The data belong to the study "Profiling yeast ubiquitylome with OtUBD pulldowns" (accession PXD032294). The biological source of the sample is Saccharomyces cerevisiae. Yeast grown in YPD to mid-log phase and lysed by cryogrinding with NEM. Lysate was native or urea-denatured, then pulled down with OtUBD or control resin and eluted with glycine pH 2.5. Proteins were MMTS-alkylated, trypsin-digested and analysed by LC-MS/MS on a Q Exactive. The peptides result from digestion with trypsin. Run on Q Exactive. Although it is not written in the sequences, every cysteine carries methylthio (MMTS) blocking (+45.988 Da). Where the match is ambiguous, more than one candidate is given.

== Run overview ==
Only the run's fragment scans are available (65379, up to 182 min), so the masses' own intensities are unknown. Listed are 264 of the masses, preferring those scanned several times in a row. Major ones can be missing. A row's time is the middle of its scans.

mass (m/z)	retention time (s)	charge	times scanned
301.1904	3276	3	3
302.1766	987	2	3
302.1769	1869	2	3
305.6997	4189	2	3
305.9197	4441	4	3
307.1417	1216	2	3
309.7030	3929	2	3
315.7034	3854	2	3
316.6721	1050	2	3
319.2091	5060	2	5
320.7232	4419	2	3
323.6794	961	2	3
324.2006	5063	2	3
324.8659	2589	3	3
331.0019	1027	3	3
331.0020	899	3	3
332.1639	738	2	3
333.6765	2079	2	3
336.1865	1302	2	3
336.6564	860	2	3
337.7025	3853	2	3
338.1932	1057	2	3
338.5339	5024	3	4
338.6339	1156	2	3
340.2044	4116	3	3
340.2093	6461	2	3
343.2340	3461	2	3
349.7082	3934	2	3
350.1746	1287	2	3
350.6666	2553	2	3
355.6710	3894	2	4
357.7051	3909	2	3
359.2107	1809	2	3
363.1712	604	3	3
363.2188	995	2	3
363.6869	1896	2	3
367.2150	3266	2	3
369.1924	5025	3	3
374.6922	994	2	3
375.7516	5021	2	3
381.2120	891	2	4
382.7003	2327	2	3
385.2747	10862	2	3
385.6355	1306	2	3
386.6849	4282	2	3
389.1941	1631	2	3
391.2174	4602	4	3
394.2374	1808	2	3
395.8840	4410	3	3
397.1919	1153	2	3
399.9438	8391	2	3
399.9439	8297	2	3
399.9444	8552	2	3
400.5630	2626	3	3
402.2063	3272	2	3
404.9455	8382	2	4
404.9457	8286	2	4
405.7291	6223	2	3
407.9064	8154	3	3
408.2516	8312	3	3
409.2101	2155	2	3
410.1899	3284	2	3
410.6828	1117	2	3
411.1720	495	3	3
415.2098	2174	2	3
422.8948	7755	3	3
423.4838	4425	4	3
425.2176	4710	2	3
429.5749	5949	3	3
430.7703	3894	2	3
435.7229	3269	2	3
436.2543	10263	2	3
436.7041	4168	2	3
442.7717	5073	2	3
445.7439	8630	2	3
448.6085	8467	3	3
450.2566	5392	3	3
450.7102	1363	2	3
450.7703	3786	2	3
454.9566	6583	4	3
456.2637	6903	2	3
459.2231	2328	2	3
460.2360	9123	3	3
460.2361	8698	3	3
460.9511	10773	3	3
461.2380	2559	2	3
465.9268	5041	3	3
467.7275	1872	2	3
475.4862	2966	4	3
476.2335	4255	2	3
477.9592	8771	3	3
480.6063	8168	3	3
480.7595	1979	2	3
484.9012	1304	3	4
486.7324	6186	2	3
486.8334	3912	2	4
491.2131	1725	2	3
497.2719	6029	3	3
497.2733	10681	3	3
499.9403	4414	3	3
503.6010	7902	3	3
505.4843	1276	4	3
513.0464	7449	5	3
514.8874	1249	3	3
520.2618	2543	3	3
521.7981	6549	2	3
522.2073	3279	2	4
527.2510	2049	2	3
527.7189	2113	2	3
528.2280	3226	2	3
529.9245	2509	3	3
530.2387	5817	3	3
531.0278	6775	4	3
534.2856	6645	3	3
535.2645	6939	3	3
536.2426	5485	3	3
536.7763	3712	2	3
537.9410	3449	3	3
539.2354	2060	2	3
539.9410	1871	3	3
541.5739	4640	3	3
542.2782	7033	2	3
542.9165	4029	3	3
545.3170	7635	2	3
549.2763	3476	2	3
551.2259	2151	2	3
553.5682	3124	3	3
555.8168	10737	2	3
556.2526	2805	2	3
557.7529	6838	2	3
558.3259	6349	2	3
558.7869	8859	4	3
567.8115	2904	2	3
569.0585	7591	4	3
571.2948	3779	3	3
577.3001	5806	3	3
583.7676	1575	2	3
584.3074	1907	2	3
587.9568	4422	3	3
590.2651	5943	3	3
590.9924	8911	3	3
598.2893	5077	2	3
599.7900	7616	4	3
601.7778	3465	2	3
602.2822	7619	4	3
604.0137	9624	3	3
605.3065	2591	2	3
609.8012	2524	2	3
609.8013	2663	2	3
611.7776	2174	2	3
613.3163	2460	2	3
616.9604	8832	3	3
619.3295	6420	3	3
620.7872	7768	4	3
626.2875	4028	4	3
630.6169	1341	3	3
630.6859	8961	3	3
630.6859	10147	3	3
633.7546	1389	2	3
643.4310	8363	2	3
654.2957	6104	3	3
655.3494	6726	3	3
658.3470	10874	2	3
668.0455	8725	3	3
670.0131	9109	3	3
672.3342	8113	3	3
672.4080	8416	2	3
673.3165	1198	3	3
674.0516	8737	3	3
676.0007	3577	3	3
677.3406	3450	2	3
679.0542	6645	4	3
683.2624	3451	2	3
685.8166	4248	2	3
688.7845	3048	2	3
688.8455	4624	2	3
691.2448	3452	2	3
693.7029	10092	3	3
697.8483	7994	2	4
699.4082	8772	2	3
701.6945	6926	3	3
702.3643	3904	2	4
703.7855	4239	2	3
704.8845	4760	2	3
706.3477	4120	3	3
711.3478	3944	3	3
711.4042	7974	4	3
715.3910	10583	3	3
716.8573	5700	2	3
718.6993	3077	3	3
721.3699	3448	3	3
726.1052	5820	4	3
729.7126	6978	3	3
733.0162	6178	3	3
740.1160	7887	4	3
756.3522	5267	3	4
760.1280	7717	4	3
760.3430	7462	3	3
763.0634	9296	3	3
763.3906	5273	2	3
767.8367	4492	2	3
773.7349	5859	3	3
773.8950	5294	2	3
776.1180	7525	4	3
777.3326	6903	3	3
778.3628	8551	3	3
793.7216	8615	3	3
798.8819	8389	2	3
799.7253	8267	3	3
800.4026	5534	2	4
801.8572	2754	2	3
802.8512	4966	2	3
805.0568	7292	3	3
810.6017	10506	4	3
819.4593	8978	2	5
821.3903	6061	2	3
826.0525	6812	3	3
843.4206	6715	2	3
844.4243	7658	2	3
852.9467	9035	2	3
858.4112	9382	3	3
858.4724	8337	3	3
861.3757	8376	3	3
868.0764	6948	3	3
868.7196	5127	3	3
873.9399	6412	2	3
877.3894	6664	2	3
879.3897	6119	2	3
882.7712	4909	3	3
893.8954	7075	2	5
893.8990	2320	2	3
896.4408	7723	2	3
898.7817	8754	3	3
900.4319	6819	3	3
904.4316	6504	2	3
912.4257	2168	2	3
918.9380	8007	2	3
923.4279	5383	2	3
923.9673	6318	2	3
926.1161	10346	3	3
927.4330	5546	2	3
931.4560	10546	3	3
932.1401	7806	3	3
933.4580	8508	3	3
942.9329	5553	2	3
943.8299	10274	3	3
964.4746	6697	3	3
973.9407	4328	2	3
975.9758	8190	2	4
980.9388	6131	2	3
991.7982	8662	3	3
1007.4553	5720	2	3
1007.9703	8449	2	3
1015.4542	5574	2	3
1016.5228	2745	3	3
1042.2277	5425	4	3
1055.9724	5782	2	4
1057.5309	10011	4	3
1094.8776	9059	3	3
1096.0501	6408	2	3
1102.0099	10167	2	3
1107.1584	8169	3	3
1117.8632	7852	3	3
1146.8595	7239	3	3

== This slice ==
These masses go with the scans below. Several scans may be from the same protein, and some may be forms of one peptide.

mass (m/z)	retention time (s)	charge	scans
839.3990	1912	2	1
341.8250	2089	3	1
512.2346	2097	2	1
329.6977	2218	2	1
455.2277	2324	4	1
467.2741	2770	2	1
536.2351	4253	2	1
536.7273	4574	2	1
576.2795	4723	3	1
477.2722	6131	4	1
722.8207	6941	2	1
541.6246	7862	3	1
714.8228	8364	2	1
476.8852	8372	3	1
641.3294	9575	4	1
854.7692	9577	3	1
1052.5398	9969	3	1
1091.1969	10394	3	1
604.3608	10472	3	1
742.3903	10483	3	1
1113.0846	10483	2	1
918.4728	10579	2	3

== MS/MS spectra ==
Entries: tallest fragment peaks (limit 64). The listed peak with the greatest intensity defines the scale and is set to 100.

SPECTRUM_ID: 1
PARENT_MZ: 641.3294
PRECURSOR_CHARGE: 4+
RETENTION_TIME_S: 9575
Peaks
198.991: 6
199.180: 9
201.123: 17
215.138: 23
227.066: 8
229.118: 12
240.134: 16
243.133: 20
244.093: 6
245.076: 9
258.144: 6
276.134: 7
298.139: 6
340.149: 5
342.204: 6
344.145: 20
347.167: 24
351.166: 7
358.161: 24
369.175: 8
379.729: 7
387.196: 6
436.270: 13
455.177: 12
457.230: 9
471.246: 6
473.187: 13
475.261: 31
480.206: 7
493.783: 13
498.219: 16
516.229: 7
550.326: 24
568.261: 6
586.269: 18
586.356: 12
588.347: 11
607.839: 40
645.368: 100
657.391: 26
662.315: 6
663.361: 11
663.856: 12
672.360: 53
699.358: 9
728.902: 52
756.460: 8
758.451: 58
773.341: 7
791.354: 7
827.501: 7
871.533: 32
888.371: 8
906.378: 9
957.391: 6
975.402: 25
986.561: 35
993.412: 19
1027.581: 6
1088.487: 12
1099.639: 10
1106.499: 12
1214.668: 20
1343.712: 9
Best match: EKEEFQDSILEDLDLLGIKGDR [0.99]
Protein: Glutamate--tRNA ligase, cytoplasmic (GUS1, P46655)
Fragment annotation: 347.167 (y_3) | 475.261 (y_4) | 588.347 (y_5) | 645.368 (y_6) | 758.451 (y_7) | 379.729 (y_7^2) | 871.533 (y_8) | 436.270 (y_8^2) | 986.561 (y_9) | 493.783 (y_9^2) | 1099.639 (y_10) | 550.326 (y_10^2) | 1214.668 (y_11) | 607.839 (y_11^2) | 1343.712 (y_12) | 672.360 (y_12^2) | 728.902 (y_13^2) | 258.144 (b_2) | 516.229 (b_4) | 791.354 (b_6) | 906.378 (b_7) | 993.412 (b_8) | 1106.499 (b_9) | 663.361 (y_12-18^2) | 240.134 (b_2-18) | 369.175 (b_3-18) | 498.219 (b_4-18) | 773.341 (b_6-18) | 888.371 (b_7-18) | 975.402 (b_8-18) | 1088.487 (b_9-18) | 201.123 (SI internal) | 215.138 (LE-28 internal) | 227.066 (ED-18 internal) | 229.118 (DL internal) | 243.133 (LE internal) | 244.093 (QD internal) | 245.076 (ED internal) | 276.134 (FQ internal) | 340.149 (LED-18 internal) | 342.204 (LDL internal) | 344.145 (DLD internal) | 358.161 (LED internal) | 457.230 (DLDL internal) | 471.246 (ILED internal) | 473.187 (EDLD internal)

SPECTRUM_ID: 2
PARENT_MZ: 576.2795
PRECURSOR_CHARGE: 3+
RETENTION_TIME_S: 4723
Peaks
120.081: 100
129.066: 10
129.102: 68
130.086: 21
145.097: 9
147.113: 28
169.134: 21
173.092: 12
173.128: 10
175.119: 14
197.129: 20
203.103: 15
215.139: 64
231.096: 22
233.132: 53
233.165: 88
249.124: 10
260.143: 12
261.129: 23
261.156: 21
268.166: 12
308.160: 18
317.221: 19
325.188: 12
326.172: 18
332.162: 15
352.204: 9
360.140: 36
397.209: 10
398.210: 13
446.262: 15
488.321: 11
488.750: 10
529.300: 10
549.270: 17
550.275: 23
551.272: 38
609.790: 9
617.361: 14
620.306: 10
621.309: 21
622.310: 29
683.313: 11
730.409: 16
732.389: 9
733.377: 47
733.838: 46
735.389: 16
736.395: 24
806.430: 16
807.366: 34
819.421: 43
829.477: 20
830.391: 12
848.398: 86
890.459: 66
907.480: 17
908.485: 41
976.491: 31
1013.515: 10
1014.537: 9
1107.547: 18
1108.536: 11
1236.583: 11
Best match: IFTEEMKN(+0.98)GTEEGLK [0.99]
Protein: Glutamate--tRNA ligase, cytoplasmic (GUS1, P46655)
Fragment annotation: 147.113 (y_1) | 317.221 (y_3) | 446.262 (y_4) | 733.377 (y_7) | 848.398 (y_8) | 976.491 (y_9) | 488.750 (y_9^2) | 1107.547 (y_10) | 1236.583 (y_11) | 683.313 (y_12^2) | 733.838 (y_13^2) | 807.366 (y_14^2) | 261.156 (b_2) | 129.102 (y_1-18) | 130.086 (y_1-17) | 830.391 (y_8-18) | 609.790 (y_11-18^2) | 233.165 (a_2) | 360.140 (TEE internal) | 120.081 (imm. F)

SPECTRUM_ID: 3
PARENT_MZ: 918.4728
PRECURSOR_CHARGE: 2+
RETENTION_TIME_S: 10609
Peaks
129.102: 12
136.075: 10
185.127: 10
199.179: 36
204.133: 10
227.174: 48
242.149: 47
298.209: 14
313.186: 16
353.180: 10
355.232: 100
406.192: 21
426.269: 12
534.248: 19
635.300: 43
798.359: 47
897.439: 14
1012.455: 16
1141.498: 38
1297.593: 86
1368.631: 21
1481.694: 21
Best match: not identified

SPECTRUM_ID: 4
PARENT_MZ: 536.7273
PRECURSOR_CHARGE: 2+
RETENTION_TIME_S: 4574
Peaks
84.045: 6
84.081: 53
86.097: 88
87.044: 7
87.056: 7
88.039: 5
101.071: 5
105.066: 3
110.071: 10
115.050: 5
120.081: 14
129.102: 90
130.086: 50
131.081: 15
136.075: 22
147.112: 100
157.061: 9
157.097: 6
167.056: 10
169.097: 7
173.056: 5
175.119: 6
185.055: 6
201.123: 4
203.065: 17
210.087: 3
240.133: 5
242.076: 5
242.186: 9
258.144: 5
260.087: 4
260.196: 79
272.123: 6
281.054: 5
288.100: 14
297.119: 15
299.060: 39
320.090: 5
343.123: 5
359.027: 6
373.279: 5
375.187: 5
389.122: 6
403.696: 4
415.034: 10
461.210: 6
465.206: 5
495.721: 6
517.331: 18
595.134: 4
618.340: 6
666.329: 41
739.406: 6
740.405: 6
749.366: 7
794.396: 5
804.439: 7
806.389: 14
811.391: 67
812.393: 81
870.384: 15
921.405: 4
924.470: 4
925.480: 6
Best match: SN(+0.98)GM(+15.99)CGSIIK [0.98]
Protein: Glutamate--tRNA ligase, cytoplasmic (GUS1, P46655)
Fragment annotation: 147.112 (y_1) | 260.196 (y_2) | 373.279 (y_3) | 517.331 (y_5) | 666.329 (y_6) | 870.384 (y_8) | 203.065 (b_2) | 260.087 (b_3) | 129.102 (y_1-18) | 130.086 (y_1-17) | 242.186 (y_2-18) | 749.366 (y_7-64) | 806.389 (y_8-64) | 185.055 (b_2-18) | 242.076 (b_3-18) | 343.123 (b_4-64) | 595.134 (b_6-18) | 240.133 (GSI-18 internal) | 258.144 (GSI internal) | 320.090 (N(+0.98)GM(+15.99) internal) | 84.081 (imm. K-17) | 86.097 (imm. L/I)

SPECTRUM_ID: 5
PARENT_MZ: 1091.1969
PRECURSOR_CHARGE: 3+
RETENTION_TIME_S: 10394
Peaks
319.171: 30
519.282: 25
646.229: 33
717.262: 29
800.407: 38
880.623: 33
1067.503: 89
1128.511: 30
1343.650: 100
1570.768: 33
Best match: TLESGNVVPGGGCVEAALNIYLDNFATTVGSR at M+1 [0.60]
Protein: T-complex protein 1 subunit alpha (TCP1, P12612), if the peptide is right
Fragment annotation: 319.171 (y_3) | 519.282 (y_5) | 1067.503 (y_10) | 1343.650 (y_12) | 1570.768 (y_14) | 800.407 (b_8)

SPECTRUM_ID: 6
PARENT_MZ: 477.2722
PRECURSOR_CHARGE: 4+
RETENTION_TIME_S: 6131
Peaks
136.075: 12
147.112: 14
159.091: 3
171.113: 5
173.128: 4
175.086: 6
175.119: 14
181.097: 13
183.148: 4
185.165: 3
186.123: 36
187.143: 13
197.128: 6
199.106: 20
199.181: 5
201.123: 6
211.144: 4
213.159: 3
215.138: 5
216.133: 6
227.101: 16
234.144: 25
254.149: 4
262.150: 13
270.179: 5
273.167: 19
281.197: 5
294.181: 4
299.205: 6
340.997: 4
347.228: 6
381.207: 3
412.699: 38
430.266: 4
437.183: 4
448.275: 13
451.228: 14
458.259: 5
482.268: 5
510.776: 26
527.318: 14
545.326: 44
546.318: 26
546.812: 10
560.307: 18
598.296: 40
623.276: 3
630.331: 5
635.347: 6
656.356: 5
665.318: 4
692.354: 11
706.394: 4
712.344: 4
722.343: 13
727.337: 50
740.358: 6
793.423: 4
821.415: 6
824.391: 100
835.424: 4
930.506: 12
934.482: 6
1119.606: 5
Best match: GKIVDEIHAGVLEPTISK [0.99]
Protein: T-complex protein 1 subunit alpha (TCP1, P12612)
Fragment annotation: 147.112 (y_1) | 234.144 (y_2) | 347.228 (y_3) | 448.275 (y_4) | 545.326 (y_5) | 273.167 (y_5^2) | 186.123 (b_2) | 299.205 (b_3) | 482.268 (b_9^2) | 510.776 (b_10^2) | 1119.606 (b_11) | 560.307 (b_11^2) | 216.133 (y_2-18) | 430.266 (y_4-18) | 527.318 (y_5-18) | 656.356 (y_6-18) | 281.197 (b_3-18) | 270.179 (GVL internal) | 451.228 (EIHA internal)

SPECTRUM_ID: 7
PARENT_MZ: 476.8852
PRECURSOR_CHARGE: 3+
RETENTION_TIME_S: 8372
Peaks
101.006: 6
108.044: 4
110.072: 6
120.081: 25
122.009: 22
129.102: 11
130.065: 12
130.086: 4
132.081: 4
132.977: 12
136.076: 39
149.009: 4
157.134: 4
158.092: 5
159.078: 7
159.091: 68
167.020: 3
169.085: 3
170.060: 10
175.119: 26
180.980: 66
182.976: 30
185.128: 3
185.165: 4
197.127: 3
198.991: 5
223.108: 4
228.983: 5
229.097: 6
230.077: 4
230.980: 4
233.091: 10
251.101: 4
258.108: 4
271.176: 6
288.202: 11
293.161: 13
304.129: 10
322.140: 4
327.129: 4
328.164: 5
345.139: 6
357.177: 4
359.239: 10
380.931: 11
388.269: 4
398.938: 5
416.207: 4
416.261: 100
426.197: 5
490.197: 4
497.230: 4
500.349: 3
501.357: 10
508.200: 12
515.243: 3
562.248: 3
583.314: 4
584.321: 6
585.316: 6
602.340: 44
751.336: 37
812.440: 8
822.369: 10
Best match: YSAADVACWGALR [0.99]
Protein: Glutamate--tRNA ligase, cytoplasmic (GUS1, P46655)
Fragment annotation: 175.119 (y_1) | 288.202 (y_2) | 359.239 (y_3) | 416.261 (y_4) | 602.340 (y_5) | 751.336 (y_6) | 822.369 (y_7) | 251.101 (b_2) | 322.140 (b_3) | 508.200 (b_5) | 158.092 (y_1-17) | 271.176 (y_2-17) | 585.316 (y_5-17) | 293.161 (y_5-17^2) | 233.091 (b_2-18) | 304.129 (b_3-18) | 490.197 (b_5-18) | 223.108 (a_2) | 157.134 (AL-28 internal) | 159.078 (SA internal) | 185.128 (AL internal) | 258.108 (AAD internal) | 345.139 (SAAD internal) | 357.177 (AADV internal) | 136.076 (imm. Y) | 159.091 (imm. W)

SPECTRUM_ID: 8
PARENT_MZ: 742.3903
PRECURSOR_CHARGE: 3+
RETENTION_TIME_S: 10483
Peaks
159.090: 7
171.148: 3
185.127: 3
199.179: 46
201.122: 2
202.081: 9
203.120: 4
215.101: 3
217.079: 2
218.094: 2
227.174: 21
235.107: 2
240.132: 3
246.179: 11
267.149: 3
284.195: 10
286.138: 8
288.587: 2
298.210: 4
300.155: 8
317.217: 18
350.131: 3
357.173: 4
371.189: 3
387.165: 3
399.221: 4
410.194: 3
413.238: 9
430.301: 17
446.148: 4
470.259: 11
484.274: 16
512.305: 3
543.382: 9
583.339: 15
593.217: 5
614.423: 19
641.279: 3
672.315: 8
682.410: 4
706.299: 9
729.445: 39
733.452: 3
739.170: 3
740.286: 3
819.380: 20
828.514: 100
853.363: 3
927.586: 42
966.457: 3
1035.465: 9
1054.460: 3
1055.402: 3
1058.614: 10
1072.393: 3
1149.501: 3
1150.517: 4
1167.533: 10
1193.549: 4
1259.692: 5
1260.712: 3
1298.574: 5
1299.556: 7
Best match: IIGADSDFFSNMVVDALLAVK [0.99]
Protein: T-complex protein 1 subunit alpha (TCP1, P12612)
Fragment annotation: 246.179 (y_2) | 317.217 (y_3) | 430.301 (y_4) | 543.382 (y_5) | 614.423 (y_6) | 729.445 (y_7) | 828.514 (y_8) | 927.586 (y_9) | 1058.614 (y_10) | 1259.692 (y_12) | 227.174 (b_2) | 284.195 (b_3) | 470.259 (b_5) | 672.315 (b_7) | 819.380 (b_8) | 966.457 (b_9) | 1167.533 (b_11) | 1298.574 (b_12) | 1035.465 (b_10-18) | 1149.501 (b_11-18) | 1150.517 (b_11-17) | 199.179 (a_2) | 185.127 (AL internal) | 202.081 (SN internal) | 215.101 (VD internal) | 235.107 (FS internal) | 286.138 (VDA internal) | 298.210 (ALL internal) | 300.155 (DAL internal) | 350.131 (SDF internal) | 357.173 (IGAD internal) | 399.221 (VDAL internal) | 413.238 (DALL internal)

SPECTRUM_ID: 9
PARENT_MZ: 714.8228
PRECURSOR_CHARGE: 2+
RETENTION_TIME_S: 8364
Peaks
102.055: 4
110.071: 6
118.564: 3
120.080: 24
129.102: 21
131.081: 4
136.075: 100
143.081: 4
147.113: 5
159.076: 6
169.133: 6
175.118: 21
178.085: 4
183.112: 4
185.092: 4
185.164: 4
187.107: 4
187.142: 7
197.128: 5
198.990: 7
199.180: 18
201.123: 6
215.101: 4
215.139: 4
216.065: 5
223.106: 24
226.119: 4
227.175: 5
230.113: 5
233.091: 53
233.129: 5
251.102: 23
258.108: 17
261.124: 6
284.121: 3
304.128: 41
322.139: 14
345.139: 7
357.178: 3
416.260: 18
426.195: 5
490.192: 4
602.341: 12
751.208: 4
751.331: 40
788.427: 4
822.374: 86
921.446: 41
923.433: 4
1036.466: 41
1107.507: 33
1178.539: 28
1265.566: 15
Same neutral mass as scan 7, in a different charge state and at about the same time. The peaks in common include scan 7's b_2, b_3, y_1, y_4, y_5, y_6 and y_7.
Best match: YSAADVACWGALR [0.99]
Protein: Glutamate--tRNA ligase, cytoplasmic (GUS1, P46655)
Fragment annotation: 175.118 (y_1) | 416.260 (y_4) | 602.341 (y_5) | 751.331 (y_6) | 822.374 (y_7) | 921.446 (y_8) | 1036.466 (y_9) | 1107.507 (y_10) | 1178.539 (y_11) | 1265.566 (y_12) | 251.102 (b_2) | 322.139 (b_3) | 233.091 (b_2-18) | 304.128 (b_3-18) | 490.192 (b_5-18) | 223.106 (a_2) | 131.081 (SA-28 internal) | 143.081 (AA internal) | 159.076 (SA internal) | 187.107 (DV-28 internal) | 215.101 (DV internal) | 230.113 (SAA internal) | 258.108 (AAD internal) | 345.139 (SAAD internal) | 357.178 (AADV internal) | 136.075 (imm. Y)

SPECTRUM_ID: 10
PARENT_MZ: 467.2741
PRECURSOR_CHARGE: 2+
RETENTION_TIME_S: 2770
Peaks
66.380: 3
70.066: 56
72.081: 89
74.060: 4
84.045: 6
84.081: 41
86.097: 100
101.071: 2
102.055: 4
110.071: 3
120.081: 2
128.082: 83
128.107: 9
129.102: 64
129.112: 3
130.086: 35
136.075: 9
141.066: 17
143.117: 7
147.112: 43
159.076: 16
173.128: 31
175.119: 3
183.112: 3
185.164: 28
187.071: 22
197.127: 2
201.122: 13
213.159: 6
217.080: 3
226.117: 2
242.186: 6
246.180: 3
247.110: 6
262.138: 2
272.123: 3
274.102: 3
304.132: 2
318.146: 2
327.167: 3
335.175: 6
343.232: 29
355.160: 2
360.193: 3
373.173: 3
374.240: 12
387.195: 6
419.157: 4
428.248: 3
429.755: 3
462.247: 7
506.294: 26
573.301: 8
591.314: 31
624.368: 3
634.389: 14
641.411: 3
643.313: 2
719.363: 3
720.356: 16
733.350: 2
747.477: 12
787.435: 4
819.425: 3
Best match: GEIKYPVK [0.99]
Protein: T-complex protein 1 subunit alpha (TCP1, P12612)
Fragment annotation: 147.112 (y_1) | 246.180 (y_2) | 343.232 (y_3) | 506.294 (y_4) | 634.389 (y_5) | 747.477 (y_6) | 374.240 (y_6^2) | 187.071 (b_2) | 428.248 (b_4) | 591.314 (b_5) | 787.435 (b_7) | 129.102 (y_1-18) | 130.086 (y_1-17) | 429.755 (y_7-18^2) | 573.301 (b_5-18) | 159.076 (a_2) | 197.127 (PV internal) | 242.186 (IK internal) | 360.193 (YPV internal) | 70.066 (imm. P) | 72.081 (imm. V) | 84.045 (imm. E-18) | 84.081 (imm. K-17) | 86.097 (imm. L/I) | 102.055 (imm. E) | 136.075 (imm. Y)

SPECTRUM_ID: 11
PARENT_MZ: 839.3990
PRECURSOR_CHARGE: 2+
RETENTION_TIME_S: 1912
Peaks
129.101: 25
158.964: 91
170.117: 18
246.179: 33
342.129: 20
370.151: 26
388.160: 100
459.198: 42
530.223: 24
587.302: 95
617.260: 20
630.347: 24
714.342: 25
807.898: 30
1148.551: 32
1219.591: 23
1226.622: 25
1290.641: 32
Best match: SYHAASQM(+15.99)AKPEDVK [0.99]
Protein: T-complex protein 1 subunit alpha (TCP1, P12612)
Fragment annotation: 246.179 (y_2) | 587.302 (y_5) | 1148.551 (y_10) | 1219.591 (y_11) | 1290.641 (y_12) | 714.342 (y_13^2) | 388.160 (b_3) | 459.198 (b_4) | 530.223 (b_5) | 617.260 (b_6) | 129.101 (y_1-18) | 370.151 (b_3-18) | 342.129 (PED internal)

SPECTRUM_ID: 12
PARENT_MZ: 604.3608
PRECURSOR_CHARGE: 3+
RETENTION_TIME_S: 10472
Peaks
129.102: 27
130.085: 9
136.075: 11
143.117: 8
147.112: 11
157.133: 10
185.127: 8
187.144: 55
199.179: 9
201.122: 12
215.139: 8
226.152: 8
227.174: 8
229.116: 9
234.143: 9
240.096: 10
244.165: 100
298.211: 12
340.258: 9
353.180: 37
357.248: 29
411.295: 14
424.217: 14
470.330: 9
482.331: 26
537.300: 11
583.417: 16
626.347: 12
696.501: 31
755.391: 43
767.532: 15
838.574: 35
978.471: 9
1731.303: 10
Best match: EQLAIAEFAAALLIIPK [0.99]
Protein: T-complex protein 1 subunit alpha (TCP1, P12612)
Fragment annotation: 147.112 (y_1) | 244.165 (y_2) | 357.248 (y_3) | 470.330 (y_4) | 583.417 (y_5) | 696.501 (y_6) | 767.532 (y_7) | 838.574 (y_8) | 626.347 (b_6) | 755.391 (b_7) | 129.102 (y_1-18) | 130.085 (y_1-17) | 226.152 (y_2-18) | 240.096 (b_2-18) | 353.180 (b_3-18) | 424.217 (b_4-18) | 537.300 (b_5-18) | 157.133 (LA-28 internal) | 185.127 (LA internal) | 199.179 (LL-28 internal) | 227.174 (LL internal) | 298.211 (LAI internal) | 340.258 (LLI internal) | 411.295 (ALLI internal)

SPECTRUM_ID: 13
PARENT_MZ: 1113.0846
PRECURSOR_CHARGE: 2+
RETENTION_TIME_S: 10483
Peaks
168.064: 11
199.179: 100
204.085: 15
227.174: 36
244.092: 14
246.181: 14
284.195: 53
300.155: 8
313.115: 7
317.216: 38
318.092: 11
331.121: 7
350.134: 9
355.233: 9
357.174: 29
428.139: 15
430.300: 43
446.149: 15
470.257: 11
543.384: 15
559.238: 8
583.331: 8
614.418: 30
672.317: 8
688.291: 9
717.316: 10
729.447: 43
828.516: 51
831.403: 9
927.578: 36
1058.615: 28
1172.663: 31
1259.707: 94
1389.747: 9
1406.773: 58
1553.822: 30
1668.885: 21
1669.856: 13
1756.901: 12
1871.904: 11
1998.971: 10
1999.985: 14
The same neutral mass as scan 8, at another charge and at about the same time. The peaks in common include scan 8's y_4, y_5, y_6, y_7, y_8, y_9, y_10 and y_12.
Best match: IIGADSDFFSNMVVDALLAVK [0.99]
Protein: T-complex protein 1 subunit alpha (TCP1, P12612)
Fragment annotation: 246.181 (y_2) | 317.216 (y_3) | 430.300 (y_4) | 543.384 (y_5) | 614.418 (y_6) | 729.447 (y_7) | 828.516 (y_8) | 927.578 (y_9) | 1058.615 (y_10) | 1172.663 (y_11) | 1259.707 (y_12) | 1406.773 (y_13) | 1553.822 (y_14) | 1998.971 (y_19) | 227.174 (b_2) | 284.195 (b_3) | 355.233 (b_4) | 470.257 (b_5) | 672.317 (b_7) | 1389.747 (y_13-17) | 199.179 (a_2) | 244.092 (GAD internal) | 300.155 (DAL internal) | 318.092 (DSD internal) | 331.121 (GADS internal) | 350.134 (SDF internal) | 357.174 (IGAD internal) | 1999.985 (y_19 M+1)

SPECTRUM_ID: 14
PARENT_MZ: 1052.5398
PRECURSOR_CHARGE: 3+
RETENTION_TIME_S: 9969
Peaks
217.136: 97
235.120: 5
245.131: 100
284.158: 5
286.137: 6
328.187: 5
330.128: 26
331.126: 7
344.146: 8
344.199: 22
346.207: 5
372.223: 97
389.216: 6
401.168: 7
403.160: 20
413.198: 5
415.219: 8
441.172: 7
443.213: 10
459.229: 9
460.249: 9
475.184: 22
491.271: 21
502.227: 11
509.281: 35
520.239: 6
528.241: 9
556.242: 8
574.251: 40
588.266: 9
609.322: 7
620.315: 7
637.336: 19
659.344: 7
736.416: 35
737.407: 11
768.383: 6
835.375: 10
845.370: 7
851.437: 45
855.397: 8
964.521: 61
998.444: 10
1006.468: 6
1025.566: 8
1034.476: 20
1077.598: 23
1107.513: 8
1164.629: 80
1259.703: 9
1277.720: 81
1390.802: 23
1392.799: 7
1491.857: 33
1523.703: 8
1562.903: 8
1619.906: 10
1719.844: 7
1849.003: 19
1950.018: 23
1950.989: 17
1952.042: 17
Best match: MLVDDIGDFTVTNDGATILSLLDVQHPAGK [0.99]
Protein: T-complex protein 1 subunit alpha (TCP1, P12612)
Fragment annotation: 372.223 (y_4) | 509.281 (y_5) | 637.336 (y_6) | 736.416 (y_7) | 851.437 (y_8) | 964.521 (y_9) | 1077.598 (y_10) | 1164.629 (y_11) | 1277.720 (y_12) | 1390.802 (y_13) | 1491.857 (y_14) | 1562.903 (y_15) | 1619.906 (y_16) | 1849.003 (y_18) | 1950.018 (y_19) | 245.131 (b_2) | 344.199 (b_3) | 459.229 (b_4) | 574.251 (b_5) | 1006.468 (b_9) | 1107.513 (b_10) | 620.315 (y_6-17) | 1259.703 (y_12-18) | 556.242 (b_5-18) | 217.136 (a_2) | 235.120 (HP internal) | 286.137 (DIG internal) | 328.187 (LVD internal) | 330.128 (VDD internal) | 331.126 (TND internal) | 344.146 (DDI internal) | 401.168 (DDIG internal) | 443.213 (LVDD internal)

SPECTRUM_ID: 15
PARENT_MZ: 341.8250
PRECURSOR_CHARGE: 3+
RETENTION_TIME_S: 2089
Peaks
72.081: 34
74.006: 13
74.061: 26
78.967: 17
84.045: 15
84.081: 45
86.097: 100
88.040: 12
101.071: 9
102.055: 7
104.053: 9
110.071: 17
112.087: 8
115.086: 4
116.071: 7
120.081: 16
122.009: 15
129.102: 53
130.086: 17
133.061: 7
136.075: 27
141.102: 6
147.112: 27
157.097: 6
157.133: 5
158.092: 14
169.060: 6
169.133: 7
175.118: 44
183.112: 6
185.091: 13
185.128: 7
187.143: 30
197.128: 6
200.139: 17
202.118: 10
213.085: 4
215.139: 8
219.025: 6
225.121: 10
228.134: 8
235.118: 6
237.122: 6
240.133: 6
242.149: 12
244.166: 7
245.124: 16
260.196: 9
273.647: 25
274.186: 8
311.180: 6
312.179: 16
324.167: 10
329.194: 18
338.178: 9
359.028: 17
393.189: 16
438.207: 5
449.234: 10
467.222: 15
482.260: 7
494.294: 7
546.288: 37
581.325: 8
Best match: CNLTPHHR [0.99]
Protein: Glutamate--tRNA ligase, cytoplasmic (GUS1, P46655)
Fragment annotation: 175.118 (y_1) | 312.179 (y_2) | 449.234 (y_3) | 225.121 (y_3^2) | 546.288 (y_4) | 273.647 (y_4^2) | 324.167 (y_5^2) | 158.092 (y_1-17) | 122.009 (a_1) | 74.061 (imm. T) | 86.097 (imm. L/I) | 110.071 (imm. H) | 112.087 (imm. R-17)

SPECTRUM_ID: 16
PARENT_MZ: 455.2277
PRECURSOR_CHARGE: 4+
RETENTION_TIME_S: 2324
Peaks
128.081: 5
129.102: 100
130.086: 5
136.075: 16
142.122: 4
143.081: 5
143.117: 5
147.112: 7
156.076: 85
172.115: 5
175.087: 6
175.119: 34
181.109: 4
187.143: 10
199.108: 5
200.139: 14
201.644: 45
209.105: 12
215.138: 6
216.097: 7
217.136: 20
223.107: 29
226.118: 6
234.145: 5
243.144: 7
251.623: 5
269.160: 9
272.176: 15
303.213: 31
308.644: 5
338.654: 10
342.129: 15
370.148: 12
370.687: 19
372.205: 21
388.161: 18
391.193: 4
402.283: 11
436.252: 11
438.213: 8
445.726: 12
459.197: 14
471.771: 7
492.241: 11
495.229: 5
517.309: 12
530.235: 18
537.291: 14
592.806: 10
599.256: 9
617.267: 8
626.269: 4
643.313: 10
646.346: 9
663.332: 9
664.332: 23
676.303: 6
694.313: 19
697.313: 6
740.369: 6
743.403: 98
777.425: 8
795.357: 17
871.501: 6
Compared with scan 11, the neutral mass is about 140.10 Da heavier. The peaks in common include that scan's b_3, b_4, b_5 and b_6.
Best match: SYHAASQMAKPEDVKR [0.99]
Protein: T-complex protein 1 subunit alpha (TCP1, P12612)
Fragment annotation: 175.119 (y_1) | 303.213 (y_2) | 402.283 (y_3) | 201.644 (y_3^2) | 517.309 (y_4) | 646.346 (y_5) | 743.403 (y_6) | 372.205 (y_6^2) | 871.501 (y_7) | 436.252 (y_7^2) | 471.771 (y_8^2) | 537.291 (y_9^2) | 388.161 (b_3) | 459.197 (b_4) | 530.235 (b_5) | 617.267 (b_6) | 592.806 (y_10-17^2) | 370.148 (b_3-18) | 599.256 (b_6-18) | 223.107 (a_2) | 143.081 (AA internal) | 181.109 (HA-28 internal) | 200.139 (AK internal) | 209.105 (HA internal) | 216.097 (SQ internal) | 342.129 (PED internal) | 136.075 (imm. Y)

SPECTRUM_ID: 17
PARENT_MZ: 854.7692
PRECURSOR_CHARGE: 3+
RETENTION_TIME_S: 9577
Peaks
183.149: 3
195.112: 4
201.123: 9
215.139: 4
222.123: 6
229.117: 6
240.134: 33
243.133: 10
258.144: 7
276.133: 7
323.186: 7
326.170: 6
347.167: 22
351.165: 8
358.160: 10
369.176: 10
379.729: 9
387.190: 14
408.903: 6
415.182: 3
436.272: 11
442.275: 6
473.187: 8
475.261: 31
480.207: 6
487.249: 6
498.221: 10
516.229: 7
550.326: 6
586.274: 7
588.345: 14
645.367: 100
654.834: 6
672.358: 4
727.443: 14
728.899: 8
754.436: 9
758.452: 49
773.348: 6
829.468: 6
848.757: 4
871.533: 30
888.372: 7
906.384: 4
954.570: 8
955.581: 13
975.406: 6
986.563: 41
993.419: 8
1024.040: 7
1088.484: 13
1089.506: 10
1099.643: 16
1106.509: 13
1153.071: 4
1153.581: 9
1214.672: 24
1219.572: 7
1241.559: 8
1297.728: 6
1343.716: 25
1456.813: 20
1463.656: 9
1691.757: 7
The same neutral mass as scan 1, in a different charge state and at about the same time. Recurring here: scan 1's y_8^2, y_9, y_10, y_10^2, y_11, y_12, y_12^2 and y_13^2.
Best match: EKEEFQDSILEDLDLLGIKGDR [0.99]
Protein: Glutamate--tRNA ligase, cytoplasmic (GUS1, P46655)
Fragment annotation: 347.167 (y_3) | 475.261 (y_4) | 588.345 (y_5) | 645.367 (y_6) | 323.186 (y_6^2) | 758.452 (y_7) | 379.729 (y_7^2) | 871.533 (y_8) | 436.272 (y_8^2) | 986.563 (y_9) | 1099.643 (y_10) | 550.326 (y_10^2) | 1214.672 (y_11) | 1343.716 (y_12) | 672.358 (y_12^2) | 1456.813 (y_13) | 728.899 (y_13^2) | 1024.040 (y_18^2) | 1153.071 (y_20^2) | 258.144 (b_2) | 387.190 (b_3) | 516.229 (b_4) | 906.384 (b_7) | 993.419 (b_8) | 1106.509 (b_9) | 1219.572 (b_10) | 1463.656 (b_12) | 1691.757 (b_14) | 240.134 (b_2-18) | 369.176 (b_3-18) | 498.221 (b_4-18) | 773.348 (b_6-18) | 888.372 (b_7-18) | 975.406 (b_8-18) | 1088.484 (b_9-18) | 848.757 (precursor-18^3) | 201.123 (SI internal) | 215.139 (LE-28 internal) | 229.117 (DL internal) | 243.133 (LE internal) | 276.133 (FQ internal) | 358.160 (LED internal) | 473.187 (EDLD internal) | 1153.581 (y_20^2 M+1)

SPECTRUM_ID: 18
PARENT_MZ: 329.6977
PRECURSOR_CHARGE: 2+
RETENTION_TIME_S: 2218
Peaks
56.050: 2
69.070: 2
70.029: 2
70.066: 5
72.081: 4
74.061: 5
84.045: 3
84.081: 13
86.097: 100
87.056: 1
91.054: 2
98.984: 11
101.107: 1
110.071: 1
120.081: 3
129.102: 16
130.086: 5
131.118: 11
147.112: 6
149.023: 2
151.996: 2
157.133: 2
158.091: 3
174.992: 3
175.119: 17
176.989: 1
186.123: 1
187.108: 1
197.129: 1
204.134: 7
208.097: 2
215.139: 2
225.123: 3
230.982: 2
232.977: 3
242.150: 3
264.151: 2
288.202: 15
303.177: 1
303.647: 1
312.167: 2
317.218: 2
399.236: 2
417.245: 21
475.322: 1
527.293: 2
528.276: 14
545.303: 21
Best match: IAGGNVK [0.65]
Protein: T-complex protein 1 subunit alpha (TCP1, P12612), if the peptide is right
Fragment annotation: 147.112 (y_1) | 417.245 (y_4) | 545.303 (y_6) | 242.150 (b_3) | 129.102 (y_1-18) | 130.086 (y_1-17) | 399.236 (y_4-18) | 528.276 (y_6-17) | 157.133 (a_2) | 72.081 (imm. V) | 84.081 (imm. K-17) | 86.097 (imm. L/I) | 87.056 (imm. N) | 101.107 (imm. K)

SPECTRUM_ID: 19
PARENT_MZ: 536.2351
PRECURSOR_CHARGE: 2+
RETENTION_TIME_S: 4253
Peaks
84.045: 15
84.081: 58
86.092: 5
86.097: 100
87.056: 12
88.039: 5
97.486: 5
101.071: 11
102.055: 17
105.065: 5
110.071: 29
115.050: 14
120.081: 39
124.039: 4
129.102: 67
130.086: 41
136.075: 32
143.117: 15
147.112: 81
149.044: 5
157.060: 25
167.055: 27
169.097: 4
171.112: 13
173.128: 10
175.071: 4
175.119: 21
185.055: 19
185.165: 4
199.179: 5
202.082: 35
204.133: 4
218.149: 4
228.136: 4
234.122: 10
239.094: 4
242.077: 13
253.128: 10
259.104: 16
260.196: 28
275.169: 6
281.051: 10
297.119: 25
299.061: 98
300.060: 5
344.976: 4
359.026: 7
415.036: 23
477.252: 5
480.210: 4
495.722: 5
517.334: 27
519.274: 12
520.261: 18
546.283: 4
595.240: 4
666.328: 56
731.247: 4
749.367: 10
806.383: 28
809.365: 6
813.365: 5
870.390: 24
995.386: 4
Compared with scan 4, the neutral mass is about 0.98 Da lighter. The peaks in common include scan 4's y_1, y_2, y_5, y_6 and y_8. Moved by the same mass: scan 4's b_2 to 202.082, b_3 to 259.104.
Best match: SNGM(+15.99)CGSIIK [0.99]
Protein: Glutamate--tRNA ligase, cytoplasmic (GUS1, P46655)
Fragment annotation: 147.112 (y_1) | 260.196 (y_2) | 517.334 (y_5) | 666.328 (y_6) | 813.365 (y_7) | 870.390 (y_8) | 202.082 (b_2) | 259.104 (b_3) | 129.102 (y_1-18) | 130.086 (y_1-17) | 749.367 (y_7-64) | 806.383 (y_8-64) | 185.055 (b_2-17) | 242.077 (b_3-17) | 84.081 (imm. K-17) | 86.097 (imm. L/I) | 87.056 (imm. N)

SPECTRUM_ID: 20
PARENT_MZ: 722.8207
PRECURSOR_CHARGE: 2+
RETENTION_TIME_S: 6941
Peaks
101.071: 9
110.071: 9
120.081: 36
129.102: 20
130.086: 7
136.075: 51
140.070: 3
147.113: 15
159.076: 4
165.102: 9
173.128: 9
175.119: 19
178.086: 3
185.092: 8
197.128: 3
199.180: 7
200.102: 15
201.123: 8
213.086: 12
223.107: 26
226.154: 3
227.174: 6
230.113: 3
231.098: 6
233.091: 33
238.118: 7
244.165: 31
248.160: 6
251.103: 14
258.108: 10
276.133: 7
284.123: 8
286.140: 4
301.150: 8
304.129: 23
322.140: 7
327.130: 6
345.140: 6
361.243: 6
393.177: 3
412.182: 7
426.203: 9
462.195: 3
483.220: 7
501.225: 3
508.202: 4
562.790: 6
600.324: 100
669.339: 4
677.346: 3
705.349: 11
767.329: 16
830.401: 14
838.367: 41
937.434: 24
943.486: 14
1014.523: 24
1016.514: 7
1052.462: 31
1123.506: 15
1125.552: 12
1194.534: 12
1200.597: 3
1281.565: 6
Relative to scan 7, the neutral mass is about 15.99 Da heavier. Recurring here: scan 7's b_2, b_3, b_5 and y_1. Shifted by that mass: scan 7's y_6 to 767.329, y_7 to 838.367.
Best match: YSAADVACW(+15.99)GALR [0.70]
Protein: Glutamate--tRNA ligase, cytoplasmic (GUS1, P46655), if the peptide is right
Fragment annotation: 175.119 (y_1) | 767.329 (y_6) | 838.367 (y_7) | 937.434 (y_8) | 1052.462 (y_9) | 1123.506 (y_10) | 1194.534 (y_11) | 1281.565 (y_12) | 251.103 (b_2) | 322.140 (b_3) | 393.177 (b_4) | 508.202 (b_5) | 233.091 (b_2-18) | 304.129 (b_3-18) | 223.107 (a_2) | 230.113 (SAA internal) | 258.108 (AAD internal) | 286.140 (ADV internal) | 345.140 (SAAD internal) | 136.075 (imm. Y)

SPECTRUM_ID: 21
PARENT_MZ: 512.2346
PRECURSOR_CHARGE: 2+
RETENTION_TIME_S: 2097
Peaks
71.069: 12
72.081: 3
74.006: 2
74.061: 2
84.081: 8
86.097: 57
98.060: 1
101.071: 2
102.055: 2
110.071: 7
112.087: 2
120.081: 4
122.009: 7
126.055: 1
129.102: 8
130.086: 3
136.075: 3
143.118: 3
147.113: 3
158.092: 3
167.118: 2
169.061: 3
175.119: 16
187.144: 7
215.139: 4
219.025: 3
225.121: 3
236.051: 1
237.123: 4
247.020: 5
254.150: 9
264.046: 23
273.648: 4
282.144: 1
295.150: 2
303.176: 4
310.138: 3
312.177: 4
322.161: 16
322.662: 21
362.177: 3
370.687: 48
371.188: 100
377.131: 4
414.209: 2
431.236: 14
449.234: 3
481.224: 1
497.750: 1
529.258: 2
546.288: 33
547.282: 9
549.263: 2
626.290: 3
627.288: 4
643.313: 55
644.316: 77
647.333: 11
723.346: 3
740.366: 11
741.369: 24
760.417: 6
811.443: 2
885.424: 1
The same neutral mass as scan 15, at another charge and at about the same time. The peaks in common include that scan's y_1, y_2, y_3, y_4 and y_4^2.
Best match: CNLTPHHR [0.99]
Protein: Glutamate--tRNA ligase, cytoplasmic (GUS1, P46655)
Fragment annotation: 175.119 (y_1) | 312.177 (y_2) | 449.234 (y_3) | 546.288 (y_4) | 273.648 (y_4^2) | 647.333 (y_5) | 760.417 (y_6) | 264.046 (b_2) | 377.131 (b_3) | 158.092 (y_1-17) | 295.150 (y_2-17) | 529.258 (y_4-17) | 247.020 (b_2-17) | 122.009 (a_1) | 236.051 (a_2) | 74.061 (imm. T) | 86.097 (imm. L/I) | 110.071 (imm. H) | 112.087 (imm. R-17)

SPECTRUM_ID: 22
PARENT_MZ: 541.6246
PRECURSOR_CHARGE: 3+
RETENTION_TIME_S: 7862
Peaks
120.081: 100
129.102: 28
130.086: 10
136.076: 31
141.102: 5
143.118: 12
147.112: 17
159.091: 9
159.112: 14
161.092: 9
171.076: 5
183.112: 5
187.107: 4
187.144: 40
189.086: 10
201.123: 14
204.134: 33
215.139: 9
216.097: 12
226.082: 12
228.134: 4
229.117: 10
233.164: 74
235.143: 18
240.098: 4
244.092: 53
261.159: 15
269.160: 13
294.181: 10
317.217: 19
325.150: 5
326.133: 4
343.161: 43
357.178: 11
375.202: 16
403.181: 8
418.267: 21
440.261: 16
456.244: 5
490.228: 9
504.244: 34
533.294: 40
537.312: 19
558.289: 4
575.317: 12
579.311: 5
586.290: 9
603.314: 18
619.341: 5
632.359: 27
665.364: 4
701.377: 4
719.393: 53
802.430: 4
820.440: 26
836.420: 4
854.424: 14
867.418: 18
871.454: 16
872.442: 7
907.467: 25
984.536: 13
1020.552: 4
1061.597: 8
Best match: FINEVLSTSVDTLGK [0.99]
Protein: T-complex protein 1 subunit alpha (TCP1, P12612)
Fragment annotation: 147.112 (y_1) | 204.134 (y_2) | 317.217 (y_3) | 159.112 (y_3^2) | 418.267 (y_4) | 533.294 (y_5) | 632.359 (y_6) | 719.393 (y_7) | 820.440 (y_8) | 907.467 (y_9) | 1020.552 (y_10) | 261.159 (b_2) | 375.202 (b_3) | 504.244 (b_4) | 603.314 (b_5) | 129.102 (y_1-18) | 130.086 (y_1-17) | 187.107 (y_2-17) | 201.123 (y_4-17^2) | 701.377 (y_7-18) | 802.430 (y_8-18) | 586.290 (b_5-17) | 233.164 (a_2) | 575.317 (a_5) | 161.092 (ST-28 internal) | 171.076 (ST-18 internal) | 187.144 (TL-28 internal) | 189.086 (ST internal) | 215.139 (TL internal) | 216.097 (NE-28 internal) | 226.082 (NE-18 internal) | 228.134 (IN internal) | 229.117 (EV internal) | 244.092 (NE internal) | 325.150 (NEV-18 internal) | 343.161 (NEV internal) | 357.178 (INE internal) | 403.181 (TSVD internal) | 456.244 (INEV internal) | 120.081 (imm. F)

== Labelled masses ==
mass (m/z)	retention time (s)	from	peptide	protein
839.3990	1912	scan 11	SYHAASQM(+15.99)AKPEDVK	TCP1
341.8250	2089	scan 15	CNLTPHHR	GUS1
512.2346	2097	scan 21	CNLTPHHR	GUS1
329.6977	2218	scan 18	IAGGNVK (uncertain)	TCP1, if the peptide is right
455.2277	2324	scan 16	SYHAASQMAKPEDVKR	TCP1
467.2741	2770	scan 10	GEIKYPVK	TCP1
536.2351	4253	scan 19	SNGM(+15.99)CGSIIK	GUS1
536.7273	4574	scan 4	SN(+0.98)GM(+15.99)CGSIIK	GUS1
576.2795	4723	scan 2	IFTEEMKN(+0.98)GTEEGLK	GUS1
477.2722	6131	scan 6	GKIVDEIHAGVLEPTISK	TCP1
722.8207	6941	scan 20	YSAADVACW(+15.99)GALR (uncertain)	GUS1, if the peptide is right
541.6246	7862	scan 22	FINEVLSTSVDTLGK	TCP1
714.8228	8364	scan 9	YSAADVACWGALR	GUS1
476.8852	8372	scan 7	YSAADVACWGALR	GUS1
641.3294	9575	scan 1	EKEEFQDSILEDLDLLGIKGDR	GUS1
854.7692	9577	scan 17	EKEEFQDSILEDLDLLGIKGDR	GUS1
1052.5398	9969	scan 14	MLVDDIGDFTVTNDGATILSLLDVQHPAGK	TCP1
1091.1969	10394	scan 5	TLESGNVVPGGGCVEAALNIYLDNFATTVGSR at M+1 (uncertain)	TCP1, if the peptide is right
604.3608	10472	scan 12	EQLAIAEFAAALLIIPK	TCP1
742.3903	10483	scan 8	IIGADSDFFSNMVVDALLAVK	TCP1
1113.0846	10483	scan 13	IIGADSDFFSNMVVDALLAVK	TCP1
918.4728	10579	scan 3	unlabelled	-

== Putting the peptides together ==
- Scans 1, 2, 4, 7, 9, 15, 17, 19 and 21: 5 peptides of Glutamate--tRNA ligase, cytoplasmic (GUS1, P46655). These scans cover residues 117-139, 248-269, 326-340 and 364-371 of its 708 residues. Scan 20 may belong here too.
- Scans 6, 8, 10, 11, 12, 13, 14, 16 and 22: 8 peptides of T-complex protein 1 subunit alpha (TCP1, P12612). These scans cover residues 52-81, 139-153, 168-188, 194-201, 444-460, 479-494 and 507-524 of its 559 residues. Scans 5 and 18 may belong here too.